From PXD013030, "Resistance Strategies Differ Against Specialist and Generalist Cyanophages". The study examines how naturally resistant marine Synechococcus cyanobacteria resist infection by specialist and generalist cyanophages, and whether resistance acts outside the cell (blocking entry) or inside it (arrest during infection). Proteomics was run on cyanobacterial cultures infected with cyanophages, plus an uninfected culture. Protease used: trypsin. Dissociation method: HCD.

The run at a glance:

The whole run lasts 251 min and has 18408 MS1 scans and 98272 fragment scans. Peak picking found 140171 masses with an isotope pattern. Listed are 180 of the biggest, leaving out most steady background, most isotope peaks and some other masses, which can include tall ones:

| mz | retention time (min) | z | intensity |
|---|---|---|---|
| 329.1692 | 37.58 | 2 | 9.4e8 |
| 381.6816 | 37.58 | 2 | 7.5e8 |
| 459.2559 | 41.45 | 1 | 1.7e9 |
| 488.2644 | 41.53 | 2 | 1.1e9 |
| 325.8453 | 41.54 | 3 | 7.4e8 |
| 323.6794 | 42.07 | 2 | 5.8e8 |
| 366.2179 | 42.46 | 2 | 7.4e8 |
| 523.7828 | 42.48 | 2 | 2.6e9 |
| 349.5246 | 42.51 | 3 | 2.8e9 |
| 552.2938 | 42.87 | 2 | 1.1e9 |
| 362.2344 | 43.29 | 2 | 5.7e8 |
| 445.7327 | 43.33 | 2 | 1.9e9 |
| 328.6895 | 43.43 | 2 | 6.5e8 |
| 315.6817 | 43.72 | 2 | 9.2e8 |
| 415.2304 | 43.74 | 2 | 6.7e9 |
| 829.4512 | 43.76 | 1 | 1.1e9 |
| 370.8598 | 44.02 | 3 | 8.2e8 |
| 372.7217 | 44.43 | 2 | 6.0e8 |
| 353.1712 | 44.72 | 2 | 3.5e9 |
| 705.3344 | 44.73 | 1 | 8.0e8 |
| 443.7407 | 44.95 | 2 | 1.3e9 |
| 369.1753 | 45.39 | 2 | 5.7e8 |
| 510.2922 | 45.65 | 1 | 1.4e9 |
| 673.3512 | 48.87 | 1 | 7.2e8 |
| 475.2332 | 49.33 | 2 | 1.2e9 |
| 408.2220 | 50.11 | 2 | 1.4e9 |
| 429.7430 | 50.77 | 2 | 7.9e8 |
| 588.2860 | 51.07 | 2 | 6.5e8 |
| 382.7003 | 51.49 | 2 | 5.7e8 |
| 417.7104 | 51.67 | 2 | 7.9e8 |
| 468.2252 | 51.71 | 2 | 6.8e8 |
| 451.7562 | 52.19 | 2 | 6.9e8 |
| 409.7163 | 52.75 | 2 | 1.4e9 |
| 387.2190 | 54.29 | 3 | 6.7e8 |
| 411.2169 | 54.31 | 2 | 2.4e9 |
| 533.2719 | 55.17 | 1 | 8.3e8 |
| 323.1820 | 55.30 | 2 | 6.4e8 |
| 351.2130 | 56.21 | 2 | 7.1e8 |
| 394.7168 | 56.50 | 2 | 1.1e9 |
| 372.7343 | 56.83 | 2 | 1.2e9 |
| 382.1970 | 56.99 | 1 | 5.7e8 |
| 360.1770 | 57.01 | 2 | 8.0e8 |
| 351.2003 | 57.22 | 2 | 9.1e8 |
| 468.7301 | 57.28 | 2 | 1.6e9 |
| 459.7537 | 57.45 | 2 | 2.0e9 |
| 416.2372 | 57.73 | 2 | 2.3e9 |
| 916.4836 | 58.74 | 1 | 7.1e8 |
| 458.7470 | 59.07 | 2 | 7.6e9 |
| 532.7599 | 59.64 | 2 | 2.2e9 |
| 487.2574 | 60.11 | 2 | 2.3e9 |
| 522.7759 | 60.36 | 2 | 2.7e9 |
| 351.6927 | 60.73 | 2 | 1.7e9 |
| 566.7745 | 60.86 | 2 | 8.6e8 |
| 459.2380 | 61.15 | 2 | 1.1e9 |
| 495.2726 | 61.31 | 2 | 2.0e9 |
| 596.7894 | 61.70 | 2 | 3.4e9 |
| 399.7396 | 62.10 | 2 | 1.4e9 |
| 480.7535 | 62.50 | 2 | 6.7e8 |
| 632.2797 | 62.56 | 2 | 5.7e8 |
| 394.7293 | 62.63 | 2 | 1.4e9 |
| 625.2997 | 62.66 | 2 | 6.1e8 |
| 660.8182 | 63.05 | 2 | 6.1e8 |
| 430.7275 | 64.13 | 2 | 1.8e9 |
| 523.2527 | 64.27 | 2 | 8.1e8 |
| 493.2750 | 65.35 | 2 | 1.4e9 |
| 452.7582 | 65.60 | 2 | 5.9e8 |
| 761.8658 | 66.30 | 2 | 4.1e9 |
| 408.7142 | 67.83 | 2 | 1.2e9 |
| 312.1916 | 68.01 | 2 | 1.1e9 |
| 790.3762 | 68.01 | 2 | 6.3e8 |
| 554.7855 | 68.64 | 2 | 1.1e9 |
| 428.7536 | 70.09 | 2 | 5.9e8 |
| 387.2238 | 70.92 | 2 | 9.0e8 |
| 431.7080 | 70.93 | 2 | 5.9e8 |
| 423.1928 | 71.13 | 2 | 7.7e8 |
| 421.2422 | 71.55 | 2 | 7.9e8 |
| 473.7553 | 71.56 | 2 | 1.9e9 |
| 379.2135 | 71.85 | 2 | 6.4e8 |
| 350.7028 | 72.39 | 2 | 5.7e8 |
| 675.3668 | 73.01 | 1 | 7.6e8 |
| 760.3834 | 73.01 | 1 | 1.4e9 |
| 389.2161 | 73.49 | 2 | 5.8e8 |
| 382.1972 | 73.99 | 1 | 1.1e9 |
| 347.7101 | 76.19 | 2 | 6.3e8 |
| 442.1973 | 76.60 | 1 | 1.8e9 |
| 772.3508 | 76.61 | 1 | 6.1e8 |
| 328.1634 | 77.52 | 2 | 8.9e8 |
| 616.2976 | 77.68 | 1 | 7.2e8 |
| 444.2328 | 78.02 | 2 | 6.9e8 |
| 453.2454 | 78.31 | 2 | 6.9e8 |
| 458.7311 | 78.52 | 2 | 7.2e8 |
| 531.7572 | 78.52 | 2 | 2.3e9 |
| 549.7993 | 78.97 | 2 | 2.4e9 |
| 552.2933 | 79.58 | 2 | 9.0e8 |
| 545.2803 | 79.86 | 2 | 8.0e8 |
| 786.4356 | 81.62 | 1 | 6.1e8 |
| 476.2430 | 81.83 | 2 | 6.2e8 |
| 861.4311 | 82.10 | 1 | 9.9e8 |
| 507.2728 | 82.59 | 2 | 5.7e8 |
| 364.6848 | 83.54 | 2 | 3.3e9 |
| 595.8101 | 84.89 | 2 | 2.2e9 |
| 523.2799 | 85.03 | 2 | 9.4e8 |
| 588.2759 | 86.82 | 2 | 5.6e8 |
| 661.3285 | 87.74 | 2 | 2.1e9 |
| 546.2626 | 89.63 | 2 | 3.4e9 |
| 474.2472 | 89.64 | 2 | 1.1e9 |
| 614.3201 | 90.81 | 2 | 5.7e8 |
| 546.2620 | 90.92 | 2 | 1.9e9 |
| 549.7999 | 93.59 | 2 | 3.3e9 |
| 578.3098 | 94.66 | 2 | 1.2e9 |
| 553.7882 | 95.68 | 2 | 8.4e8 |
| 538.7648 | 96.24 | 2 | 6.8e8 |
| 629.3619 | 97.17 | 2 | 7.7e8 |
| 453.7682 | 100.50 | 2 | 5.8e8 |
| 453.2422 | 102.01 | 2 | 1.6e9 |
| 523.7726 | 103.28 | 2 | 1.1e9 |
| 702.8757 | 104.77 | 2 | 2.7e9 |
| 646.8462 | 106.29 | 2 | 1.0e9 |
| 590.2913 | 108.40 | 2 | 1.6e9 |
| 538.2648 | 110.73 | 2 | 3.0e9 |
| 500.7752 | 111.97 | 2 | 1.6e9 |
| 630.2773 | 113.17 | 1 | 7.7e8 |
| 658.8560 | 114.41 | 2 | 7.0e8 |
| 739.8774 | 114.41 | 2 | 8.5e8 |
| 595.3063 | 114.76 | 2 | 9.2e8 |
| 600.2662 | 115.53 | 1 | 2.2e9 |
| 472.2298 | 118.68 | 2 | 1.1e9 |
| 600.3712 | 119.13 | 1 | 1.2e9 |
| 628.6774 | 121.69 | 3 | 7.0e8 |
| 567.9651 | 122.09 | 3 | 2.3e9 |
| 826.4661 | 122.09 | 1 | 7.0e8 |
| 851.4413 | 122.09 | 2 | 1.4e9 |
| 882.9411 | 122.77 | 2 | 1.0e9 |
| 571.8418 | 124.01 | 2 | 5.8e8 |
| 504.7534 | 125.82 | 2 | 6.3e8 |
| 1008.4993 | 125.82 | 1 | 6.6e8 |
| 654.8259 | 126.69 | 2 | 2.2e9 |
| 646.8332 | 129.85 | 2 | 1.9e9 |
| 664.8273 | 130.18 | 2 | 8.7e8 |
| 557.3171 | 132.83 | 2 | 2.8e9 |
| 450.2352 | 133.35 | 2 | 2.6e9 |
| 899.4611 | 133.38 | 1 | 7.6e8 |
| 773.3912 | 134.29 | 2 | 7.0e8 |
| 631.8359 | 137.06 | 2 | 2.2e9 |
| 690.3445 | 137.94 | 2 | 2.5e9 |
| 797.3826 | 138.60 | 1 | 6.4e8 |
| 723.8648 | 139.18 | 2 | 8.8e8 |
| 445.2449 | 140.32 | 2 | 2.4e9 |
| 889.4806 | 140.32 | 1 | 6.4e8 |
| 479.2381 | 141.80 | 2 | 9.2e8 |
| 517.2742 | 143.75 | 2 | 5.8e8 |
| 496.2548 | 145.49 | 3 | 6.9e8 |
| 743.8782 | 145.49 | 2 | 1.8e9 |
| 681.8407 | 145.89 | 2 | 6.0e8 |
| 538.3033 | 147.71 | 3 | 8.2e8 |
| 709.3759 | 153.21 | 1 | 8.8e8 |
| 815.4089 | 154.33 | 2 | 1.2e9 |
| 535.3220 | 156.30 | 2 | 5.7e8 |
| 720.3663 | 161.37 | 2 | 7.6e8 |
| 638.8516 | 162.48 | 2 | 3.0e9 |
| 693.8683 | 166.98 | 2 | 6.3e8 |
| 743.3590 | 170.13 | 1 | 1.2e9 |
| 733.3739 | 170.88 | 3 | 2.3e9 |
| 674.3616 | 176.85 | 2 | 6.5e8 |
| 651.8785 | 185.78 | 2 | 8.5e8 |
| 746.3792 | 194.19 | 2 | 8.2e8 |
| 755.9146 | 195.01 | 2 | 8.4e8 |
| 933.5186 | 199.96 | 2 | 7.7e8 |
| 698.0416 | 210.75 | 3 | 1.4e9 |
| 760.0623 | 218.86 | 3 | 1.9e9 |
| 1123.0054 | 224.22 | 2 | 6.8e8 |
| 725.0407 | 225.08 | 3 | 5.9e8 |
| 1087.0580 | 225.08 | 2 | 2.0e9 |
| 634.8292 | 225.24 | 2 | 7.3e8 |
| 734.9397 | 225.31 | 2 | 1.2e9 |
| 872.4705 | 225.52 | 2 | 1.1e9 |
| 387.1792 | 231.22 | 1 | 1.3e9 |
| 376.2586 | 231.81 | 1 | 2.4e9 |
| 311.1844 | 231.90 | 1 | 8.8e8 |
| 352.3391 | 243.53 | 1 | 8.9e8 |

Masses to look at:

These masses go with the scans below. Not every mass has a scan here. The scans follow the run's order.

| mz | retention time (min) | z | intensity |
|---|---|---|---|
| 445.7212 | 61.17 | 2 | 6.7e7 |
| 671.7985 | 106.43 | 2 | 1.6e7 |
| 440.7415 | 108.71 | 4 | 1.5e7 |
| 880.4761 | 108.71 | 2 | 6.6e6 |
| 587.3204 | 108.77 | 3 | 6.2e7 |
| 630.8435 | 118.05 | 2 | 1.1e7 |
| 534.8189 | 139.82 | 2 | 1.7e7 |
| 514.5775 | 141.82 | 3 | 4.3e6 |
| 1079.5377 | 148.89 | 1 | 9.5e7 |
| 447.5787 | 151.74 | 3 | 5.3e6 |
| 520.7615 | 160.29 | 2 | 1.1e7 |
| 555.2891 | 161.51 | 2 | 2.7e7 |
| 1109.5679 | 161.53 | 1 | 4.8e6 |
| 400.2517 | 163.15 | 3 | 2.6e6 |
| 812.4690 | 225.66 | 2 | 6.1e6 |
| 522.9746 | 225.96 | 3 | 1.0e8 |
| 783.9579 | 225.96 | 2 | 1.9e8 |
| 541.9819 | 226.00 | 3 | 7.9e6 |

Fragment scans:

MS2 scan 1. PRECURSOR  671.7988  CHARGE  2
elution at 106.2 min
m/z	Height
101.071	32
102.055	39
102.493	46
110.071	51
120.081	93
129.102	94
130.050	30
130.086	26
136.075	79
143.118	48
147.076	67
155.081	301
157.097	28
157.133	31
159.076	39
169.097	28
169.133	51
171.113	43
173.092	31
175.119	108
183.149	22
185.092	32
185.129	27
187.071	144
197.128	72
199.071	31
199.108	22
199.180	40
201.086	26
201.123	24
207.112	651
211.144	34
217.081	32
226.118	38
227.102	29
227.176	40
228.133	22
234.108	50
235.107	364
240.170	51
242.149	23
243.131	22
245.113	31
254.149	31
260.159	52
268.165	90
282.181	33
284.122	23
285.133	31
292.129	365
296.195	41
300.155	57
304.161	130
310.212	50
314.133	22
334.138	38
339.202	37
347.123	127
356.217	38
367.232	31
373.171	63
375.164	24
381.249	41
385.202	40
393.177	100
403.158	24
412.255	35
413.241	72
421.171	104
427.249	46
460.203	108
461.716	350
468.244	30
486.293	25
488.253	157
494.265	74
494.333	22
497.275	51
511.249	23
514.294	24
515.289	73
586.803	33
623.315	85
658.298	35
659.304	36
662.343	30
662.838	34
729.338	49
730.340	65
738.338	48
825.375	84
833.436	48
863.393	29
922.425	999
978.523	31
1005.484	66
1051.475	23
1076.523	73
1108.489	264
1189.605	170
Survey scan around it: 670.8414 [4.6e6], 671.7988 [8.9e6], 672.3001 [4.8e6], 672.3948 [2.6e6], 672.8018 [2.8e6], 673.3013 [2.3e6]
Putative peptide: SFGEPSDEGYVR
Probability: 99%
Peak annotations: {"102.055": "immonium E", "120.081": "immonium F", "136.075": "immonium Y", "157.097": "int(PS-CO)", "159.076": "int(GE-CO)", "175.119": "y1", "185.092": "int(PS)", "187.071": "int(GE)", "199.108": "int(EP-CO)", "207.112": "a2", "227.102": "int(EP)", "235.107": "b2", "284.122": "int(GEP)", "292.129": "b3", "314.133": "int(EPS)", "334.138": "int(FGE)", "393.177": "a4", "403.158": "b4-H2O", "421.171": "b4", "461.716": "y8 2+", "494.265": "y4", "623.315": "y5", "738.338": "y6", "825.375": "y7", "922.425": "y8", "1051.475": "y9", "1108.489": "y10"}

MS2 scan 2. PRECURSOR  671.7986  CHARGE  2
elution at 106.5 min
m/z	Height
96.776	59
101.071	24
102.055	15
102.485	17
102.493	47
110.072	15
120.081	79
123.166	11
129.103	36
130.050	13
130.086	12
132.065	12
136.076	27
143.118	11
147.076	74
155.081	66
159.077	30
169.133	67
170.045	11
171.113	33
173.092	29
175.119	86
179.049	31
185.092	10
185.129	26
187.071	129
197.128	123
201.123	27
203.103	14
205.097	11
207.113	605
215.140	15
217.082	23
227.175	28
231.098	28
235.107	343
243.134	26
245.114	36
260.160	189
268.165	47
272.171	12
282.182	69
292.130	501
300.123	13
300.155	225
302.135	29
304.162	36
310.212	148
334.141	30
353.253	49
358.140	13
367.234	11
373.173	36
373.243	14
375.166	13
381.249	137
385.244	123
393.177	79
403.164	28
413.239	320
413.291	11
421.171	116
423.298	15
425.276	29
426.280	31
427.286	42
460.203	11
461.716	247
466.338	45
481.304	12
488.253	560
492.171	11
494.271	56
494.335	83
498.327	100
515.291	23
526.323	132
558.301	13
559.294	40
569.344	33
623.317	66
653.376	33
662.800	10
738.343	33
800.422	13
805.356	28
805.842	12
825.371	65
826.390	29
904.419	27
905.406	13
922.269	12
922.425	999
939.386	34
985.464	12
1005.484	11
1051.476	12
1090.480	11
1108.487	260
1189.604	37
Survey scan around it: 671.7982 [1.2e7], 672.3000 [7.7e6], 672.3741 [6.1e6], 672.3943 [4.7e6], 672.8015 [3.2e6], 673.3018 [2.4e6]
The same precursor as scan 1 and at about the same time. The peaks in common include scan 1's y4, y5, y6, y7, y8, y8 2+, y9 and y10.
Putative peptide: SFGEPSDEGYVR
Probability: 99%
Peak annotations: {"102.055": "immonium E", "120.081": "immonium F", "136.076": "immonium Y", "159.077": "int(GE-CO)", "175.119": "y1", "185.092": "int(PS)", "187.071": "int(GE)", "205.097": "int(FG)", "207.113": "a2", "235.107": "b2", "292.130": "b3", "334.141": "int(FGE)", "393.177": "a4", "403.164": "b4-H2O", "421.171": "b4", "461.716": "y8 2+", "494.271": "y4", "623.317": "y5", "662.800": "prec-H2O 2+", "738.343": "y6", "825.371": "y7", "904.419": "y8-H2O", "905.406": "y8-NH3", "922.425": "y8", "1051.476": "y9", "1090.480": "y10-H2O", "1108.487": "y10"}

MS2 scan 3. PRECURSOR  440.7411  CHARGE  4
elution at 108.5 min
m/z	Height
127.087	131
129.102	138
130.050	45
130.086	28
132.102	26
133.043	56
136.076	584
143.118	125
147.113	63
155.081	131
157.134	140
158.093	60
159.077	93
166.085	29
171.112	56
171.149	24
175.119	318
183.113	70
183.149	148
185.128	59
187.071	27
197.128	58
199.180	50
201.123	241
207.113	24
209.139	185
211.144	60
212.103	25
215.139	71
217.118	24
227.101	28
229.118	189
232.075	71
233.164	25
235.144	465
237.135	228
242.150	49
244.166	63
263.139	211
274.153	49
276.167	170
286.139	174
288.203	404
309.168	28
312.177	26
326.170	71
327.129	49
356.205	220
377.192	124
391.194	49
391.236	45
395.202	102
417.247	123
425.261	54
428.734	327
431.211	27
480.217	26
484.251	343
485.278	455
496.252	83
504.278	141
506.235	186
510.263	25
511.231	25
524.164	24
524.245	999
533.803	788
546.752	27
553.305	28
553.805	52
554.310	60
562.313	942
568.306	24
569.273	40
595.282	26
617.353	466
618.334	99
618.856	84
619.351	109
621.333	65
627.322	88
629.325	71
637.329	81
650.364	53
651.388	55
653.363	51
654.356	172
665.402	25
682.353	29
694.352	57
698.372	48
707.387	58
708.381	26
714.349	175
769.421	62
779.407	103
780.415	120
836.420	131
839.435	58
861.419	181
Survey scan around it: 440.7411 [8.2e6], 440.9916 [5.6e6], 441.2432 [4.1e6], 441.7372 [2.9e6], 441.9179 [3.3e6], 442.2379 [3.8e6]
Putative peptide: HVGTEIGPIARPDEIR
Probability: 99%
Peak annotations: {"127.087": "int(GP-CO)", "143.118": "int(IG-CO)", "155.081": "int(GP)", "157.134": "int(IA-CO)", "158.093": "y1-NH3", "159.077": "int(GT)", "171.112": "int(IG)", "175.119": "y1", "183.149": "int(PI-CO)", "185.128": "int(IA)", "209.139": "a2", "211.144": "int(PI)", "237.135": "b2", "288.203": "y2", "356.205": "y9 3+", "377.192": "b4-H2O", "395.202": "b4", "417.247": "y3", "428.734": "y7 2+", "485.278": "y8 2+", "496.252": "a5", "506.235": "b5-H2O", "524.245": "b5", "533.803": "y9 2+", "553.305": "y10-H2O 2+", "553.805": "y10-NH3 2+", "554.310": "y10-NH3 2+ isotope", "562.313": "y10 2+", "618.856": "y11 2+", "629.325": "y5", "637.329": "b6", "650.364": "int(PIARPD)", "694.352": "b7", "839.435": "y7-NH3"}

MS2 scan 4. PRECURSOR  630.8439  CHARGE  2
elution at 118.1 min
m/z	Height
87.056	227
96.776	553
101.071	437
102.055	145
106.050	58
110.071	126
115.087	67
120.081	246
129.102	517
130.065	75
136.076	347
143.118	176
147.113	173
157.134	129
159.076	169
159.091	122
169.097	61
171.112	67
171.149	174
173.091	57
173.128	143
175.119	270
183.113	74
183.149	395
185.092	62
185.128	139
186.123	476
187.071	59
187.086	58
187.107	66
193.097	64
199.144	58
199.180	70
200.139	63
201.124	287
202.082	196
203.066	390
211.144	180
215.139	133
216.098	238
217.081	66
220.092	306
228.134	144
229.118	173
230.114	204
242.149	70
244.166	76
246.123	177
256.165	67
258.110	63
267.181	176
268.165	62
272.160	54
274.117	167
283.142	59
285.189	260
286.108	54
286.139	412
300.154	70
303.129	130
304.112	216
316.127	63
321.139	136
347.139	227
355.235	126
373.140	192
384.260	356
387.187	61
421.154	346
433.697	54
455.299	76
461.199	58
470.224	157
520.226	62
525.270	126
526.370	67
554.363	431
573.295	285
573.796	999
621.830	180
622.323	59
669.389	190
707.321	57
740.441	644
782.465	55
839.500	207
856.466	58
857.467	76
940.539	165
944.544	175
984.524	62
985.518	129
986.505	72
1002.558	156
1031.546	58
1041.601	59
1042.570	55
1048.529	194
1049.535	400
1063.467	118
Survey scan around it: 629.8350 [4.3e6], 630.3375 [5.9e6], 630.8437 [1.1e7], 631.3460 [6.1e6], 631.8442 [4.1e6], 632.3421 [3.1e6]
Putative peptide: GKVVGIDLGTTNS
Probability: 99%
Peak annotations: {"87.056": "immonium N", "106.050": "y1", "169.097": "b2-NH3", "186.123": "b2", "202.082": "y2-H2O", "203.066": "y2-NH3", "220.092": "y2", "256.165": "int(VVG)", "267.181": "b3-H2O", "268.165": "b3-NH3", "272.160": "int(LGT)", "285.189": "b3", "286.139": "int(GID)", "303.129": "y3-H2O", "304.112": "y3-NH3", "321.139": "y3", "384.260": "b4", "387.187": "int(DLGT)", "461.199": "y5-H2O", "526.370": "a6", "554.363": "b6", "621.830": "prec-H2O 2+", "622.323": "prec-NH3 2+", "669.389": "b7", "707.321": "y7", "782.465": "b8", "839.500": "b9", "940.539": "b10", "1041.601": "b11"}

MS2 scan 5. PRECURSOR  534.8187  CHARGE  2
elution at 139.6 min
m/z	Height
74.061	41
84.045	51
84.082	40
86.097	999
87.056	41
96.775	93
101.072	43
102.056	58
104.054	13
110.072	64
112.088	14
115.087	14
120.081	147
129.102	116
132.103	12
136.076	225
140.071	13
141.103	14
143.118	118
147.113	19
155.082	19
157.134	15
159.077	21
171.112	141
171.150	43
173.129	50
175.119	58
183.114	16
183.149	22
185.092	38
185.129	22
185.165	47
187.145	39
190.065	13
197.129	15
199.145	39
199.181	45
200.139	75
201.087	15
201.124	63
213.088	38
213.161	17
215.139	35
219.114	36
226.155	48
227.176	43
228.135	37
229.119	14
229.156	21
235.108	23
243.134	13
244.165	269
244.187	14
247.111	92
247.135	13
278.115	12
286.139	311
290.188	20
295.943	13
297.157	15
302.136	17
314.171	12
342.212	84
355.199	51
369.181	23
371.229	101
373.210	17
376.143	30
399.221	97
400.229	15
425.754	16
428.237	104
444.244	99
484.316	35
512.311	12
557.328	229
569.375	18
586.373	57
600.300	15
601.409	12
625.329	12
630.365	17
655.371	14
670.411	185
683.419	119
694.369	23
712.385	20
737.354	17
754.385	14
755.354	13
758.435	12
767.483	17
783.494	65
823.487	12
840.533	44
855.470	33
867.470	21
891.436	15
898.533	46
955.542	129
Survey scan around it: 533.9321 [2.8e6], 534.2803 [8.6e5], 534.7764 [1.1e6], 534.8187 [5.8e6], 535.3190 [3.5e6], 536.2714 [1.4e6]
Putative peptide: LGDLILAEPK
Probability: 55%
Next best: LGDLIIAEPK 20%; LGDIIIAEPK 20%
Mass alone cannot separate the I and L versions.
Peak annotations for the leading candidate: {"84.045": "immonium E-H2O", "84.082": "immonium K-NH3", "86.097": "immonium L/I", "102.056": "immonium E", "129.102": "y1-H2O", "143.118": "a2", "147.113": "y1", "157.134": "int(LA-CO)", "171.112": "b2", "185.129": "int(LA)", "199.181": "int(LI-CO)", "201.087": "int(AE)", "201.124": "int(DL-CO)", "226.155": "y2-H2O", "227.176": "int(LI)", "229.119": "int(DL)", "244.165": "y2", "286.139": "b3", "314.171": "int(LAE)", "355.199": "y3-H2O", "371.229": "a4", "373.210": "y3", "399.221": "b4", "444.244": "y4", "512.311": "b5", "557.328": "y5", "670.411": "y6", "783.494": "y7", "898.533": "y8", "955.542": "y9"}

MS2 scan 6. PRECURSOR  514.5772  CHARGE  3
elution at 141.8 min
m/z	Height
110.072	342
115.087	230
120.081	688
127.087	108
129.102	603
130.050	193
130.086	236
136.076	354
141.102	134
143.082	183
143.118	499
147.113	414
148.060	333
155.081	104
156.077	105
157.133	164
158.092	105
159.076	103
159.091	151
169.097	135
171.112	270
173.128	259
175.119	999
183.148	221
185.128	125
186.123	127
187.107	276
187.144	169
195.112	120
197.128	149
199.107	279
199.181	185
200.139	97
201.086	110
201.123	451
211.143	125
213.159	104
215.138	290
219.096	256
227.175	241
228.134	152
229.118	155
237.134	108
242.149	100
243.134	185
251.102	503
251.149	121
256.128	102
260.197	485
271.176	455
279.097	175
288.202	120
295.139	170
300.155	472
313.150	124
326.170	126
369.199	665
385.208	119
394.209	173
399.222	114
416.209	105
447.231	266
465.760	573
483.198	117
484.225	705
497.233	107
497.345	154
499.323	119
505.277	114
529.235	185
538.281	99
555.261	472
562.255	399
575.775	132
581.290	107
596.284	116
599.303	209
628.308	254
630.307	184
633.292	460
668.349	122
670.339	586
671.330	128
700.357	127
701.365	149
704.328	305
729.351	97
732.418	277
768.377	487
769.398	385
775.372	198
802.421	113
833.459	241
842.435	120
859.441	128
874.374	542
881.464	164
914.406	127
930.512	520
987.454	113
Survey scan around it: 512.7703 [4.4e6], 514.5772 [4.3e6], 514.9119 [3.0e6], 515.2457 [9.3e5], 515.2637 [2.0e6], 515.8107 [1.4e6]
Putative peptide: DYIHVMDLADGHR
Probability: 99%
Peak annotations: {"110.072": "immonium H", "136.076": "immonium Y", "158.092": "y1-NH3", "175.119": "y1", "251.102": "a2", "279.097": "b2", "300.155": "int(DLA)", "369.199": "y3", "483.198": "int(HVMD)", "484.225": "y4", "529.235": "b4", "555.261": "y5", "575.775": "y10 2+", "628.308": "b5", "668.349": "y6", "874.374": "b7", "914.406": "y8", "987.454": "b8"}

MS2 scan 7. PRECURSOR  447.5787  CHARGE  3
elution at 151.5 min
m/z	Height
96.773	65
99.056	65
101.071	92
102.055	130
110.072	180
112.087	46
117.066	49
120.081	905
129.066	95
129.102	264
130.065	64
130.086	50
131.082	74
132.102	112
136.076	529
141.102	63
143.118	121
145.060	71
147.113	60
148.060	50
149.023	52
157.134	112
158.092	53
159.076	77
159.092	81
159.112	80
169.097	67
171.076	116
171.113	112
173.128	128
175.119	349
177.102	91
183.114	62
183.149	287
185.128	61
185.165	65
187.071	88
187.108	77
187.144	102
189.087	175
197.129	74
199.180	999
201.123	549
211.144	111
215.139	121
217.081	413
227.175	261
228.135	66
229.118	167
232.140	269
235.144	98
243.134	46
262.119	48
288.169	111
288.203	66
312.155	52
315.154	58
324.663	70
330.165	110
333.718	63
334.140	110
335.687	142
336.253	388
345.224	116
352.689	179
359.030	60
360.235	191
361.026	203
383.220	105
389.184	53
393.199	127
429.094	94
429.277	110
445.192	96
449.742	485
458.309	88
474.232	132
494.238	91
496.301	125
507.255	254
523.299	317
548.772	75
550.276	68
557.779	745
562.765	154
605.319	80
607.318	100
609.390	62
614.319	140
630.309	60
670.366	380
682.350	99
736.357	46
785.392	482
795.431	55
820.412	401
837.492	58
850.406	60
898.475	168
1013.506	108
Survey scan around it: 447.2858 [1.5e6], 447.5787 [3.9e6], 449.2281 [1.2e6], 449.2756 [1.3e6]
Putative peptide: LLTDLDFYKGR
Probability: 99%
Peak annotations: {"112.087": "immonium R-NH3", "120.081": "immonium F", "136.076": "immonium Y", "158.092": "y1-NH3", "175.119": "y1", "187.144": "int(LT-CO)", "189.087": "int(TD-CO)", "197.129": "int(LT-H2O)", "199.180": "a2", "201.123": "int(DL-CO)", "215.139": "int(LT)", "217.081": "int(TD)", "227.175": "b2", "229.118": "int(DL)", "232.140": "y2", "312.155": "int(LTD-H2O)", "330.165": "int(LTD)", "335.687": "y5 2+", "360.235": "y3", "393.199": "y6 2+", "445.192": "int(TDLD)", "449.742": "y7 2+", "507.255": "y8 2+", "523.299": "y4", "548.772": "y9-H2O 2+", "557.779": "y9 2+", "605.319": "y10-H2O 2+", "614.319": "y10 2+", "670.366": "y5", "785.392": "y6", "898.475": "y7", "1013.506": "y8"}

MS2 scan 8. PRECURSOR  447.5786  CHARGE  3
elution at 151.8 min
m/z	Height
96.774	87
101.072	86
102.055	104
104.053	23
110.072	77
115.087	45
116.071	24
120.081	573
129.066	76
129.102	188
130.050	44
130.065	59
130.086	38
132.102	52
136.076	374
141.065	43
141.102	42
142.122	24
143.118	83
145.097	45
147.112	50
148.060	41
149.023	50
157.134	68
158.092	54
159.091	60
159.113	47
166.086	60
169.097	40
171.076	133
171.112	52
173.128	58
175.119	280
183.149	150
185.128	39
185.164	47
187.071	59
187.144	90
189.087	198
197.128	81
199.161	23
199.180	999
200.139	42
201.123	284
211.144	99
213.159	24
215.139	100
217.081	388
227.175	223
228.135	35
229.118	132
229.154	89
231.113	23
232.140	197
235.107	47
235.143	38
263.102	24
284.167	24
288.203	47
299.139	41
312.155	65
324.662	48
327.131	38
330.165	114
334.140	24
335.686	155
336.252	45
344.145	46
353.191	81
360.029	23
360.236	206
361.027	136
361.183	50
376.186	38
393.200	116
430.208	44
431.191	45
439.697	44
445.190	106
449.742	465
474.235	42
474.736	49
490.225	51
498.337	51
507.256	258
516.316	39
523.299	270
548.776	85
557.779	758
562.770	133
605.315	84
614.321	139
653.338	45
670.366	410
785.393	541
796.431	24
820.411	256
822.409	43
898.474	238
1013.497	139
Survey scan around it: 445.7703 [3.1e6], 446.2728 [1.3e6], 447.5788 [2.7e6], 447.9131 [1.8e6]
Same precursor as scan 7 and at about the same time. The peaks in common include that scan's y6, y6 2+, y7, y7 2+, y8, y8 2+, y9 2+ and y10 2+.
Putative peptide: LLTDLDFYKGR
Probability: 99%
Peak annotations: {"120.081": "immonium F", "136.076": "immonium Y", "158.092": "y1-NH3", "175.119": "y1", "187.144": "int(LT-CO)", "189.087": "int(TD-CO)", "197.128": "int(LT-H2O)", "199.180": "a2", "201.123": "int(DL-CO)", "215.139": "int(LT)", "217.081": "int(TD)", "227.175": "b2", "229.118": "int(DL)", "232.140": "y2", "235.107": "int(DF-CO)", "263.102": "int(DF)", "312.155": "int(LTD-H2O)", "330.165": "int(LTD)", "335.686": "y5 2+", "344.145": "int(DLD)", "360.236": "y3", "376.186": "int(LDF)", "393.200": "y6 2+", "445.190": "int(TDLD)", "449.742": "y7 2+", "507.256": "y8 2+", "523.299": "y4", "548.776": "y9-H2O 2+", "557.779": "y9 2+", "605.315": "y10-H2O 2+", "614.321": "y10 2+", "670.366": "y5", "785.393": "y6", "898.474": "y7", "1013.497": "y8"}

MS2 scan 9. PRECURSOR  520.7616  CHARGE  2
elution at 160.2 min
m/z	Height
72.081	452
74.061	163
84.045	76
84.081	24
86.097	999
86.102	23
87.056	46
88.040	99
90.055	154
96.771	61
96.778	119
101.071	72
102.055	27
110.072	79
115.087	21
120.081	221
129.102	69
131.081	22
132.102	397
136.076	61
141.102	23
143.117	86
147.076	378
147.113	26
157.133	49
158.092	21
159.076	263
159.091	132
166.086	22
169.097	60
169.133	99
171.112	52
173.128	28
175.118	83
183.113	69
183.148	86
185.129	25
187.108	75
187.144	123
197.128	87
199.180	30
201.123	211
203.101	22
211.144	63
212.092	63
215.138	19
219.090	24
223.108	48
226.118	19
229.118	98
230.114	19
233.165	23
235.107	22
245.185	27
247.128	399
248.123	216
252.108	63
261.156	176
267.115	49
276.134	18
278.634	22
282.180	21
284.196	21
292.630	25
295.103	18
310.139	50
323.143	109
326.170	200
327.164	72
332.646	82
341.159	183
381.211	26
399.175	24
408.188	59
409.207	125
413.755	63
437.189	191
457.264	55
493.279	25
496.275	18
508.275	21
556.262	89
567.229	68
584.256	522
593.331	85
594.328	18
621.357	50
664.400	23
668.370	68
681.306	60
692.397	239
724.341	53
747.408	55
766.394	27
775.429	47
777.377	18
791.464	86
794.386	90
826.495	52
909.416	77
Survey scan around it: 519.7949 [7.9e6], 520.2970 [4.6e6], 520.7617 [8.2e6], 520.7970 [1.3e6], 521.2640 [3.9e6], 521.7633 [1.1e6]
Putative peptide: NAHNFPLDL
Probability: 98%
Peak annotations: {"86.097": "immonium L/I", "87.056": "a1", "88.040": "immonium D", "110.072": "immonium H", "120.081": "immonium F", "132.102": "y1", "158.092": "a2", "229.118": "y2-H2O", "247.128": "y2", "292.630": "b5 2+", "323.143": "b3", "326.170": "int(PLD)", "332.646": "b6-NH3 2+", "341.159": "b6 2+", "399.175": "int(HNF)", "437.189": "b4", "457.264": "y4", "556.262": "a5", "567.229": "b5-NH3", "584.256": "b5", "681.306": "b6", "766.394": "a7", "777.377": "b7-NH3", "794.386": "b7", "909.416": "b8"}

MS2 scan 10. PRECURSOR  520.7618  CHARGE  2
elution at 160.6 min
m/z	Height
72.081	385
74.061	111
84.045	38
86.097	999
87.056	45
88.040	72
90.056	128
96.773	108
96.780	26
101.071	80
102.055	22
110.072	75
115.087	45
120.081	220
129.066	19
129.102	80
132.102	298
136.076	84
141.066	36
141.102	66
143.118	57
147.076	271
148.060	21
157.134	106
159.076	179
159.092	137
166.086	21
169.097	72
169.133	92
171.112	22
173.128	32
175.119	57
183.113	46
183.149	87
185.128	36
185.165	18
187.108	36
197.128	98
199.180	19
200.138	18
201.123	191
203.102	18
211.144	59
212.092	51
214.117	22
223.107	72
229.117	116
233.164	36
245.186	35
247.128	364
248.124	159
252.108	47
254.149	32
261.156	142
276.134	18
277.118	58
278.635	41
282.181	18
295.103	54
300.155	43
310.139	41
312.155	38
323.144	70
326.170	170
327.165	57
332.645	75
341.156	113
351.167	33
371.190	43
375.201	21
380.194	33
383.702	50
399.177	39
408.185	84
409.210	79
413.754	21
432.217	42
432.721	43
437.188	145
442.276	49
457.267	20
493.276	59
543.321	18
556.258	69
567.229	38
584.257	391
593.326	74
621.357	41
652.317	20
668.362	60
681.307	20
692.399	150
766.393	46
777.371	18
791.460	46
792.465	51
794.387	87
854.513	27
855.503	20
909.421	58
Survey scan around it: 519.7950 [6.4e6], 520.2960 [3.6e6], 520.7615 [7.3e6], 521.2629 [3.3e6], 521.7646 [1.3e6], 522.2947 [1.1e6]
The same precursor as scan 9 and at about the same time. Shared peaks include that scan's b5, b6, b6 2+, b7, b8, y1, y2 and y4.
Putative peptide: NAHNFPLDL
Probability: 98%
Peak annotations: {"86.097": "immonium L/I", "87.056": "a1", "88.040": "immonium D", "110.072": "immonium H", "120.081": "immonium F", "132.102": "y1", "229.117": "y2-H2O", "247.128": "y2", "323.144": "b3", "326.170": "int(PLD)", "332.645": "b6-NH3 2+", "341.156": "b6 2+", "399.177": "int(HNF)", "437.188": "b4", "457.267": "y4", "556.258": "a5", "567.229": "b5-NH3", "584.257": "b5", "681.307": "b6", "766.393": "a7", "777.371": "b7-NH3", "794.387": "b7", "909.421": "b8"}

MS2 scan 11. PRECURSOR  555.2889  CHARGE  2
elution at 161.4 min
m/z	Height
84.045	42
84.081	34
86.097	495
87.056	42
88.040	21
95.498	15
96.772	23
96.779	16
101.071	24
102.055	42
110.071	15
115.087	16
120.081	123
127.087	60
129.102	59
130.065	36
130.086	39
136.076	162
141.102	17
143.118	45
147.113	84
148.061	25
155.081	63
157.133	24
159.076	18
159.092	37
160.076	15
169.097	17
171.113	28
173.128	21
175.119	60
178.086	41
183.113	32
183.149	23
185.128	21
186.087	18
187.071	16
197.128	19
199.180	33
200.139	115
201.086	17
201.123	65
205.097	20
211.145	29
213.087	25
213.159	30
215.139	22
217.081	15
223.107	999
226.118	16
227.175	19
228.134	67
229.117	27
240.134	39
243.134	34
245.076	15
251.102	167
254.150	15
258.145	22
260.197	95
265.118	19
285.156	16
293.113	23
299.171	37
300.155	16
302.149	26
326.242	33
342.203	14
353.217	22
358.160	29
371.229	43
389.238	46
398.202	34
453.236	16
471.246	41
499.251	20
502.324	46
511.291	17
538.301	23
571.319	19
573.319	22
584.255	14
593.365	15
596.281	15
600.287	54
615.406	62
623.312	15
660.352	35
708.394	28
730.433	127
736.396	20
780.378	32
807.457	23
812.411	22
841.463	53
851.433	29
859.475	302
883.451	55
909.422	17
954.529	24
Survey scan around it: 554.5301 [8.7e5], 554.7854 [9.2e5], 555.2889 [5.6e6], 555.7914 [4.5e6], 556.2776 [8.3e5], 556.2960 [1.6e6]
Putative peptide: SYEDLLEIK
Probability: 99%
Peak annotations: {"84.045": "immonium E-H2O", "84.081": "immonium K-NH3", "86.097": "immonium L/I", "88.040": "immonium D", "102.055": "immonium E", "129.102": "y1-H2O", "130.086": "y1-NH3", "136.076": "immonium Y", "147.113": "y1", "199.180": "int(LL-CO)", "201.123": "int(DL-CO)", "215.139": "int(LE-CO)", "217.081": "int(ED-CO)", "223.107": "a2", "227.175": "int(LL)", "229.117": "int(DL)", "243.134": "int(LE)", "245.076": "int(ED)", "251.102": "b2", "260.197": "y2", "265.118": "int(YE-CO)", "293.113": "int(YE)", "342.203": "int(DLL)", "358.160": "int(EDL)", "371.229": "y3-H2O", "389.238": "y3", "471.246": "int(EDLL)", "502.324": "y4", "615.406": "y5", "730.433": "y6", "841.463": "y7-H2O", "859.475": "y7"}

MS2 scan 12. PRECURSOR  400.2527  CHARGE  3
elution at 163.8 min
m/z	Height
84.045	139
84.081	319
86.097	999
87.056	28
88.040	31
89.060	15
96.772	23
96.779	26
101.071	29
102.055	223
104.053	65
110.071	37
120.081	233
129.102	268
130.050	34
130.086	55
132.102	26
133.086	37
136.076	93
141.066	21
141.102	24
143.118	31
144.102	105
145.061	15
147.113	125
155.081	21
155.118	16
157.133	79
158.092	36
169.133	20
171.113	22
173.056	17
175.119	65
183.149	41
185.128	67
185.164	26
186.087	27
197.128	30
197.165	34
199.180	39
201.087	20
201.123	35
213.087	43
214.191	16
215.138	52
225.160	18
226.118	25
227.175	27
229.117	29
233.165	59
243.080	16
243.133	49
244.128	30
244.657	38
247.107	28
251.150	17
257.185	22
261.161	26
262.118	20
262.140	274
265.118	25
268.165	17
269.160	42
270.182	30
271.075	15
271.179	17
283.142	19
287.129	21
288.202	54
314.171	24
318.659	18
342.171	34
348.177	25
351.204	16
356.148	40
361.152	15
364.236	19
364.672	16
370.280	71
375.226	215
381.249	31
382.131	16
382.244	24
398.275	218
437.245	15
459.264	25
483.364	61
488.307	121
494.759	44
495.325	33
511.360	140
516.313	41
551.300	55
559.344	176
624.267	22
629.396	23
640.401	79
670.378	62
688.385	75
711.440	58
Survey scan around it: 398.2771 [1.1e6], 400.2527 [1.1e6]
Putative peptide: KIGVLEALIDK
Probability: 99%
Peak annotations: {"84.045": "immonium E-H2O", "84.081": "immonium K-NH3", "86.097": "immonium L/I", "88.040": "immonium D", "102.055": "immonium E", "129.102": "y1-H2O", "130.086": "y1-NH3", "141.102": "b3-H2O 2+", "143.118": "int(IG-CO)", "147.113": "y1", "157.133": "int(AL-CO)", "171.113": "int(IG)", "185.128": "int(AL)", "199.180": "int(LI-CO)", "201.087": "int(EA)", "201.123": "int(ID-CO)", "214.191": "a2", "215.138": "int(LE-CO)", "225.160": "b2-NH3", "227.175": "int(LI)", "229.117": "int(ID)", "243.133": "int(LE)", "244.128": "y2-H2O", "244.657": "y4 2+", "262.140": "y2", "270.182": "int(IGV)", "314.171": "int(LEA)", "370.280": "a4", "375.226": "y3", "381.249": "b4-NH3", "398.275": "b4", "483.364": "a5", "488.307": "y4", "511.360": "b5", "559.344": "y5", "640.401": "b6", "670.378": "y6-H2O", "688.385": "y6", "711.440": "b7"}

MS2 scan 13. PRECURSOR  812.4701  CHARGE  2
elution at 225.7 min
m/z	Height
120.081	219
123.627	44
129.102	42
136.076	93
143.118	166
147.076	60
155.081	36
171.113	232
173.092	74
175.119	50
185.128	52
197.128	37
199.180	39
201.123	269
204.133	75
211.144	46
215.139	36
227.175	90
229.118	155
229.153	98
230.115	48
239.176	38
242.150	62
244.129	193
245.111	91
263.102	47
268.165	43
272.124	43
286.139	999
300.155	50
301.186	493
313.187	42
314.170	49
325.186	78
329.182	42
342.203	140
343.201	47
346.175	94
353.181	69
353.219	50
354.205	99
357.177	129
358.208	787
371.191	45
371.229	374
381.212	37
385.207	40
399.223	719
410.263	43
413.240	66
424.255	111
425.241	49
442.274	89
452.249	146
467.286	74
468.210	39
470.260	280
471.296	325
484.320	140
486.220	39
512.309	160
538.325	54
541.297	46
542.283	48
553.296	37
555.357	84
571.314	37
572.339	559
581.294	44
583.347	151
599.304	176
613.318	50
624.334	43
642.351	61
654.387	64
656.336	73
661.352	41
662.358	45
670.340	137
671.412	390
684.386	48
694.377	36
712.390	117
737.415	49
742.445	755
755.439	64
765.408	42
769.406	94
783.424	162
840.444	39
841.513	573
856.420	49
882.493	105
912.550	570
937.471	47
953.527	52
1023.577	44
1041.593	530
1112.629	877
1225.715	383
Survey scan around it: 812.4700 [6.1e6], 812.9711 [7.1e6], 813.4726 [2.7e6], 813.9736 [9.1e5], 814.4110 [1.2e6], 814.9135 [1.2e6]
Putative peptide: unidentified

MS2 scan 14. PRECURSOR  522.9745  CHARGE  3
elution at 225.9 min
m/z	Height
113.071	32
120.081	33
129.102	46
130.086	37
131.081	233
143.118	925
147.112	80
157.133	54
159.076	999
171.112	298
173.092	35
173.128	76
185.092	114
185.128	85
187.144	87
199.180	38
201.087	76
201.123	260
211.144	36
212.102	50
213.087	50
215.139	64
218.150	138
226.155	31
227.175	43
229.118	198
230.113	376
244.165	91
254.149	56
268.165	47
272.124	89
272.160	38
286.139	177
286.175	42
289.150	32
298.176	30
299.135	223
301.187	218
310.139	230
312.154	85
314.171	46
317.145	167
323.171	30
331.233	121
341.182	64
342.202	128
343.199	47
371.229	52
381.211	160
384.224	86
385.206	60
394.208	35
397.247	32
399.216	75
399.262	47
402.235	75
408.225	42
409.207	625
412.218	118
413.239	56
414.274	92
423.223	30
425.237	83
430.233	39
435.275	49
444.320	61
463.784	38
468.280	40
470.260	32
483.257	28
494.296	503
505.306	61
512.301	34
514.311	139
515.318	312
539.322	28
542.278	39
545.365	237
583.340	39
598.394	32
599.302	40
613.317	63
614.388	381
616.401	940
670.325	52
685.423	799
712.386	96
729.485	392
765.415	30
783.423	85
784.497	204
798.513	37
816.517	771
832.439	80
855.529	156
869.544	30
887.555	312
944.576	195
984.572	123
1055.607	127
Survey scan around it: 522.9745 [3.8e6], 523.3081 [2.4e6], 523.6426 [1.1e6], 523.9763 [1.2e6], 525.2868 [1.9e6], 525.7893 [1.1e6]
Putative peptide: GIDILAEAVAVTLGPK
Probability: 99%
Peak annotations: {"129.102": "y1-H2O", "130.086": "y1-NH3", "143.118": "a2", "147.112": "y1", "171.112": "b2", "226.155": "y2-H2O", "244.165": "y2", "254.149": "int(AVT-H2O)", "268.165": "int(LGP)", "272.124": "int(AEA)", "272.160": "int(AVT)", "286.139": "b3", "301.187": "y3", "314.171": "int(LAE)", "342.202": "int(IDI)", "371.229": "int(VAVT)", "381.211": "b4-H2O", "385.206": "int(LAEA)", "397.247": "y4-NH3", "413.239": "int(DILA)", "414.274": "y4", "494.296": "b5-H2O", "515.318": "y5", "583.340": "b6", "614.388": "y6", "685.423": "y7", "712.386": "b7", "765.415": "b8-H2O", "783.423": "b8", "784.497": "y8", "855.529": "y9", "984.572": "y10", "1055.607": "y11"}

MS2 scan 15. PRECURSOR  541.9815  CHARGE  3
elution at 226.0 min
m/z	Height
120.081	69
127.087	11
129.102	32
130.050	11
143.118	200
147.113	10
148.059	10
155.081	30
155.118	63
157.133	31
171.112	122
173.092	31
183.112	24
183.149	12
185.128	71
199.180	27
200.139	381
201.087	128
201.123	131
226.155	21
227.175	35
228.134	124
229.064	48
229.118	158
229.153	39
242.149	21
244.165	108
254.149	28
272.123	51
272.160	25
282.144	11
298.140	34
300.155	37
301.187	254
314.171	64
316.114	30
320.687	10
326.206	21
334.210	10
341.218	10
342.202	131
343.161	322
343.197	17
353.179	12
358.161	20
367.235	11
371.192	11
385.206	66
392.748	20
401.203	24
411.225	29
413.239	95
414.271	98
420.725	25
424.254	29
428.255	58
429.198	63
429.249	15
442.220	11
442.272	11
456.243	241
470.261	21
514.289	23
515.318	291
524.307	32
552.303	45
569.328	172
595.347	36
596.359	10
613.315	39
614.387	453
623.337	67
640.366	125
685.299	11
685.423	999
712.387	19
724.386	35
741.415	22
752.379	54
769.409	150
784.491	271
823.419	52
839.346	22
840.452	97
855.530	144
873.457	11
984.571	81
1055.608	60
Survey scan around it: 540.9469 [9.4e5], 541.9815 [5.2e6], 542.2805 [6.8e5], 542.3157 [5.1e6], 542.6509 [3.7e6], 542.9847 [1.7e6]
Putative peptide: (+57.02)-GIDILAEAVAVTLGPK
Probability: 40%
Next best: GID(+57.02)ILAEAVAVTLGPK 20%
These differ only in where the modification sits.
Peak annotations for the leading candidate: {"127.087": "int(GP-CO)", "129.102": "y1-H2O", "143.118": "int(AV-CO)", "147.113": "y1", "155.081": "int(GP)", "157.133": "int(LA-CO)", "171.112": "int(AV)", "173.092": "int(AE-CO)", "183.112": "int(VT-H2O)", "185.128": "int(LA)", "199.180": "int(IL-CO)", "200.139": "a2", "201.087": "int(AE)", "201.123": "int(VT)", "226.155": "y2-H2O", "227.175": "int(IL)", "228.134": "b2", "229.118": "int(ID)", "242.149": "int(AVA)", "244.165": "y2", "254.149": "int(AVT-H2O)", "272.123": "int(AEA)", "272.160": "int(AVT)", "282.144": "int(EAV-H2O)", "300.155": "int(EAV)", "301.187": "y3", "314.171": "int(LAE)", "334.210": "y7-H2O 2+", "341.218": "int(AVAV)", "342.202": "int(IDI)", "343.161": "b3", "371.192": "int(AEAV)", "385.206": "int(LAEA)", "392.748": "y8 2+", "413.239": "int(DILA)", "414.271": "y4", "456.243": "b4", "515.318": "y5", "569.328": "b5", "614.387": "y6", "640.366": "b6", "685.423": "y7", "741.415": "a7", "769.409": "b7", "784.491": "y8", "840.452": "b8", "855.530": "y9", "984.571": "y10", "1055.608": "y11"}

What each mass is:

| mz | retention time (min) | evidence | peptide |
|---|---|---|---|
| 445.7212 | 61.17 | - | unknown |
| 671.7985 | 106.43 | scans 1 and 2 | SFGEPSDEGYVR |
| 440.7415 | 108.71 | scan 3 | HVGTEIGPIARPDEIR |
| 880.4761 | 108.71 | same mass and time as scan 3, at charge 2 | HVGTEIGPIARPDEIR |
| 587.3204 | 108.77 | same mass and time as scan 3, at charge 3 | HVGTEIGPIARPDEIR |
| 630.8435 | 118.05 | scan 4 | GKVVGIDLGTTNS |
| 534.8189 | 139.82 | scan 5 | LGDLILAEPK (I or L uncertain) |
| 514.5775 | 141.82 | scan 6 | DYIHVMDLADGHR |
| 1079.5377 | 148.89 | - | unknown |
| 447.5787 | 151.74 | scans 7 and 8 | LLTDLDFYKGR |
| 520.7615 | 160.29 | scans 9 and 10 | NAHNFPLDL |
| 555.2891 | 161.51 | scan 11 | SYEDLLEIK |
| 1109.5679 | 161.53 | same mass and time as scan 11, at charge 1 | SYEDLLEIK |
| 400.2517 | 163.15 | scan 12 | KIGVLEALIDK |
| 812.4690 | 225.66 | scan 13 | unknown |
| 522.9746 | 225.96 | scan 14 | GIDILAEAVAVTLGPK |
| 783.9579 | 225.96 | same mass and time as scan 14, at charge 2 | GIDILAEAVAVTLGPK |
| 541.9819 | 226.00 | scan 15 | (+57.02)-GIDILAEAVAVTLGPK (only a guess) |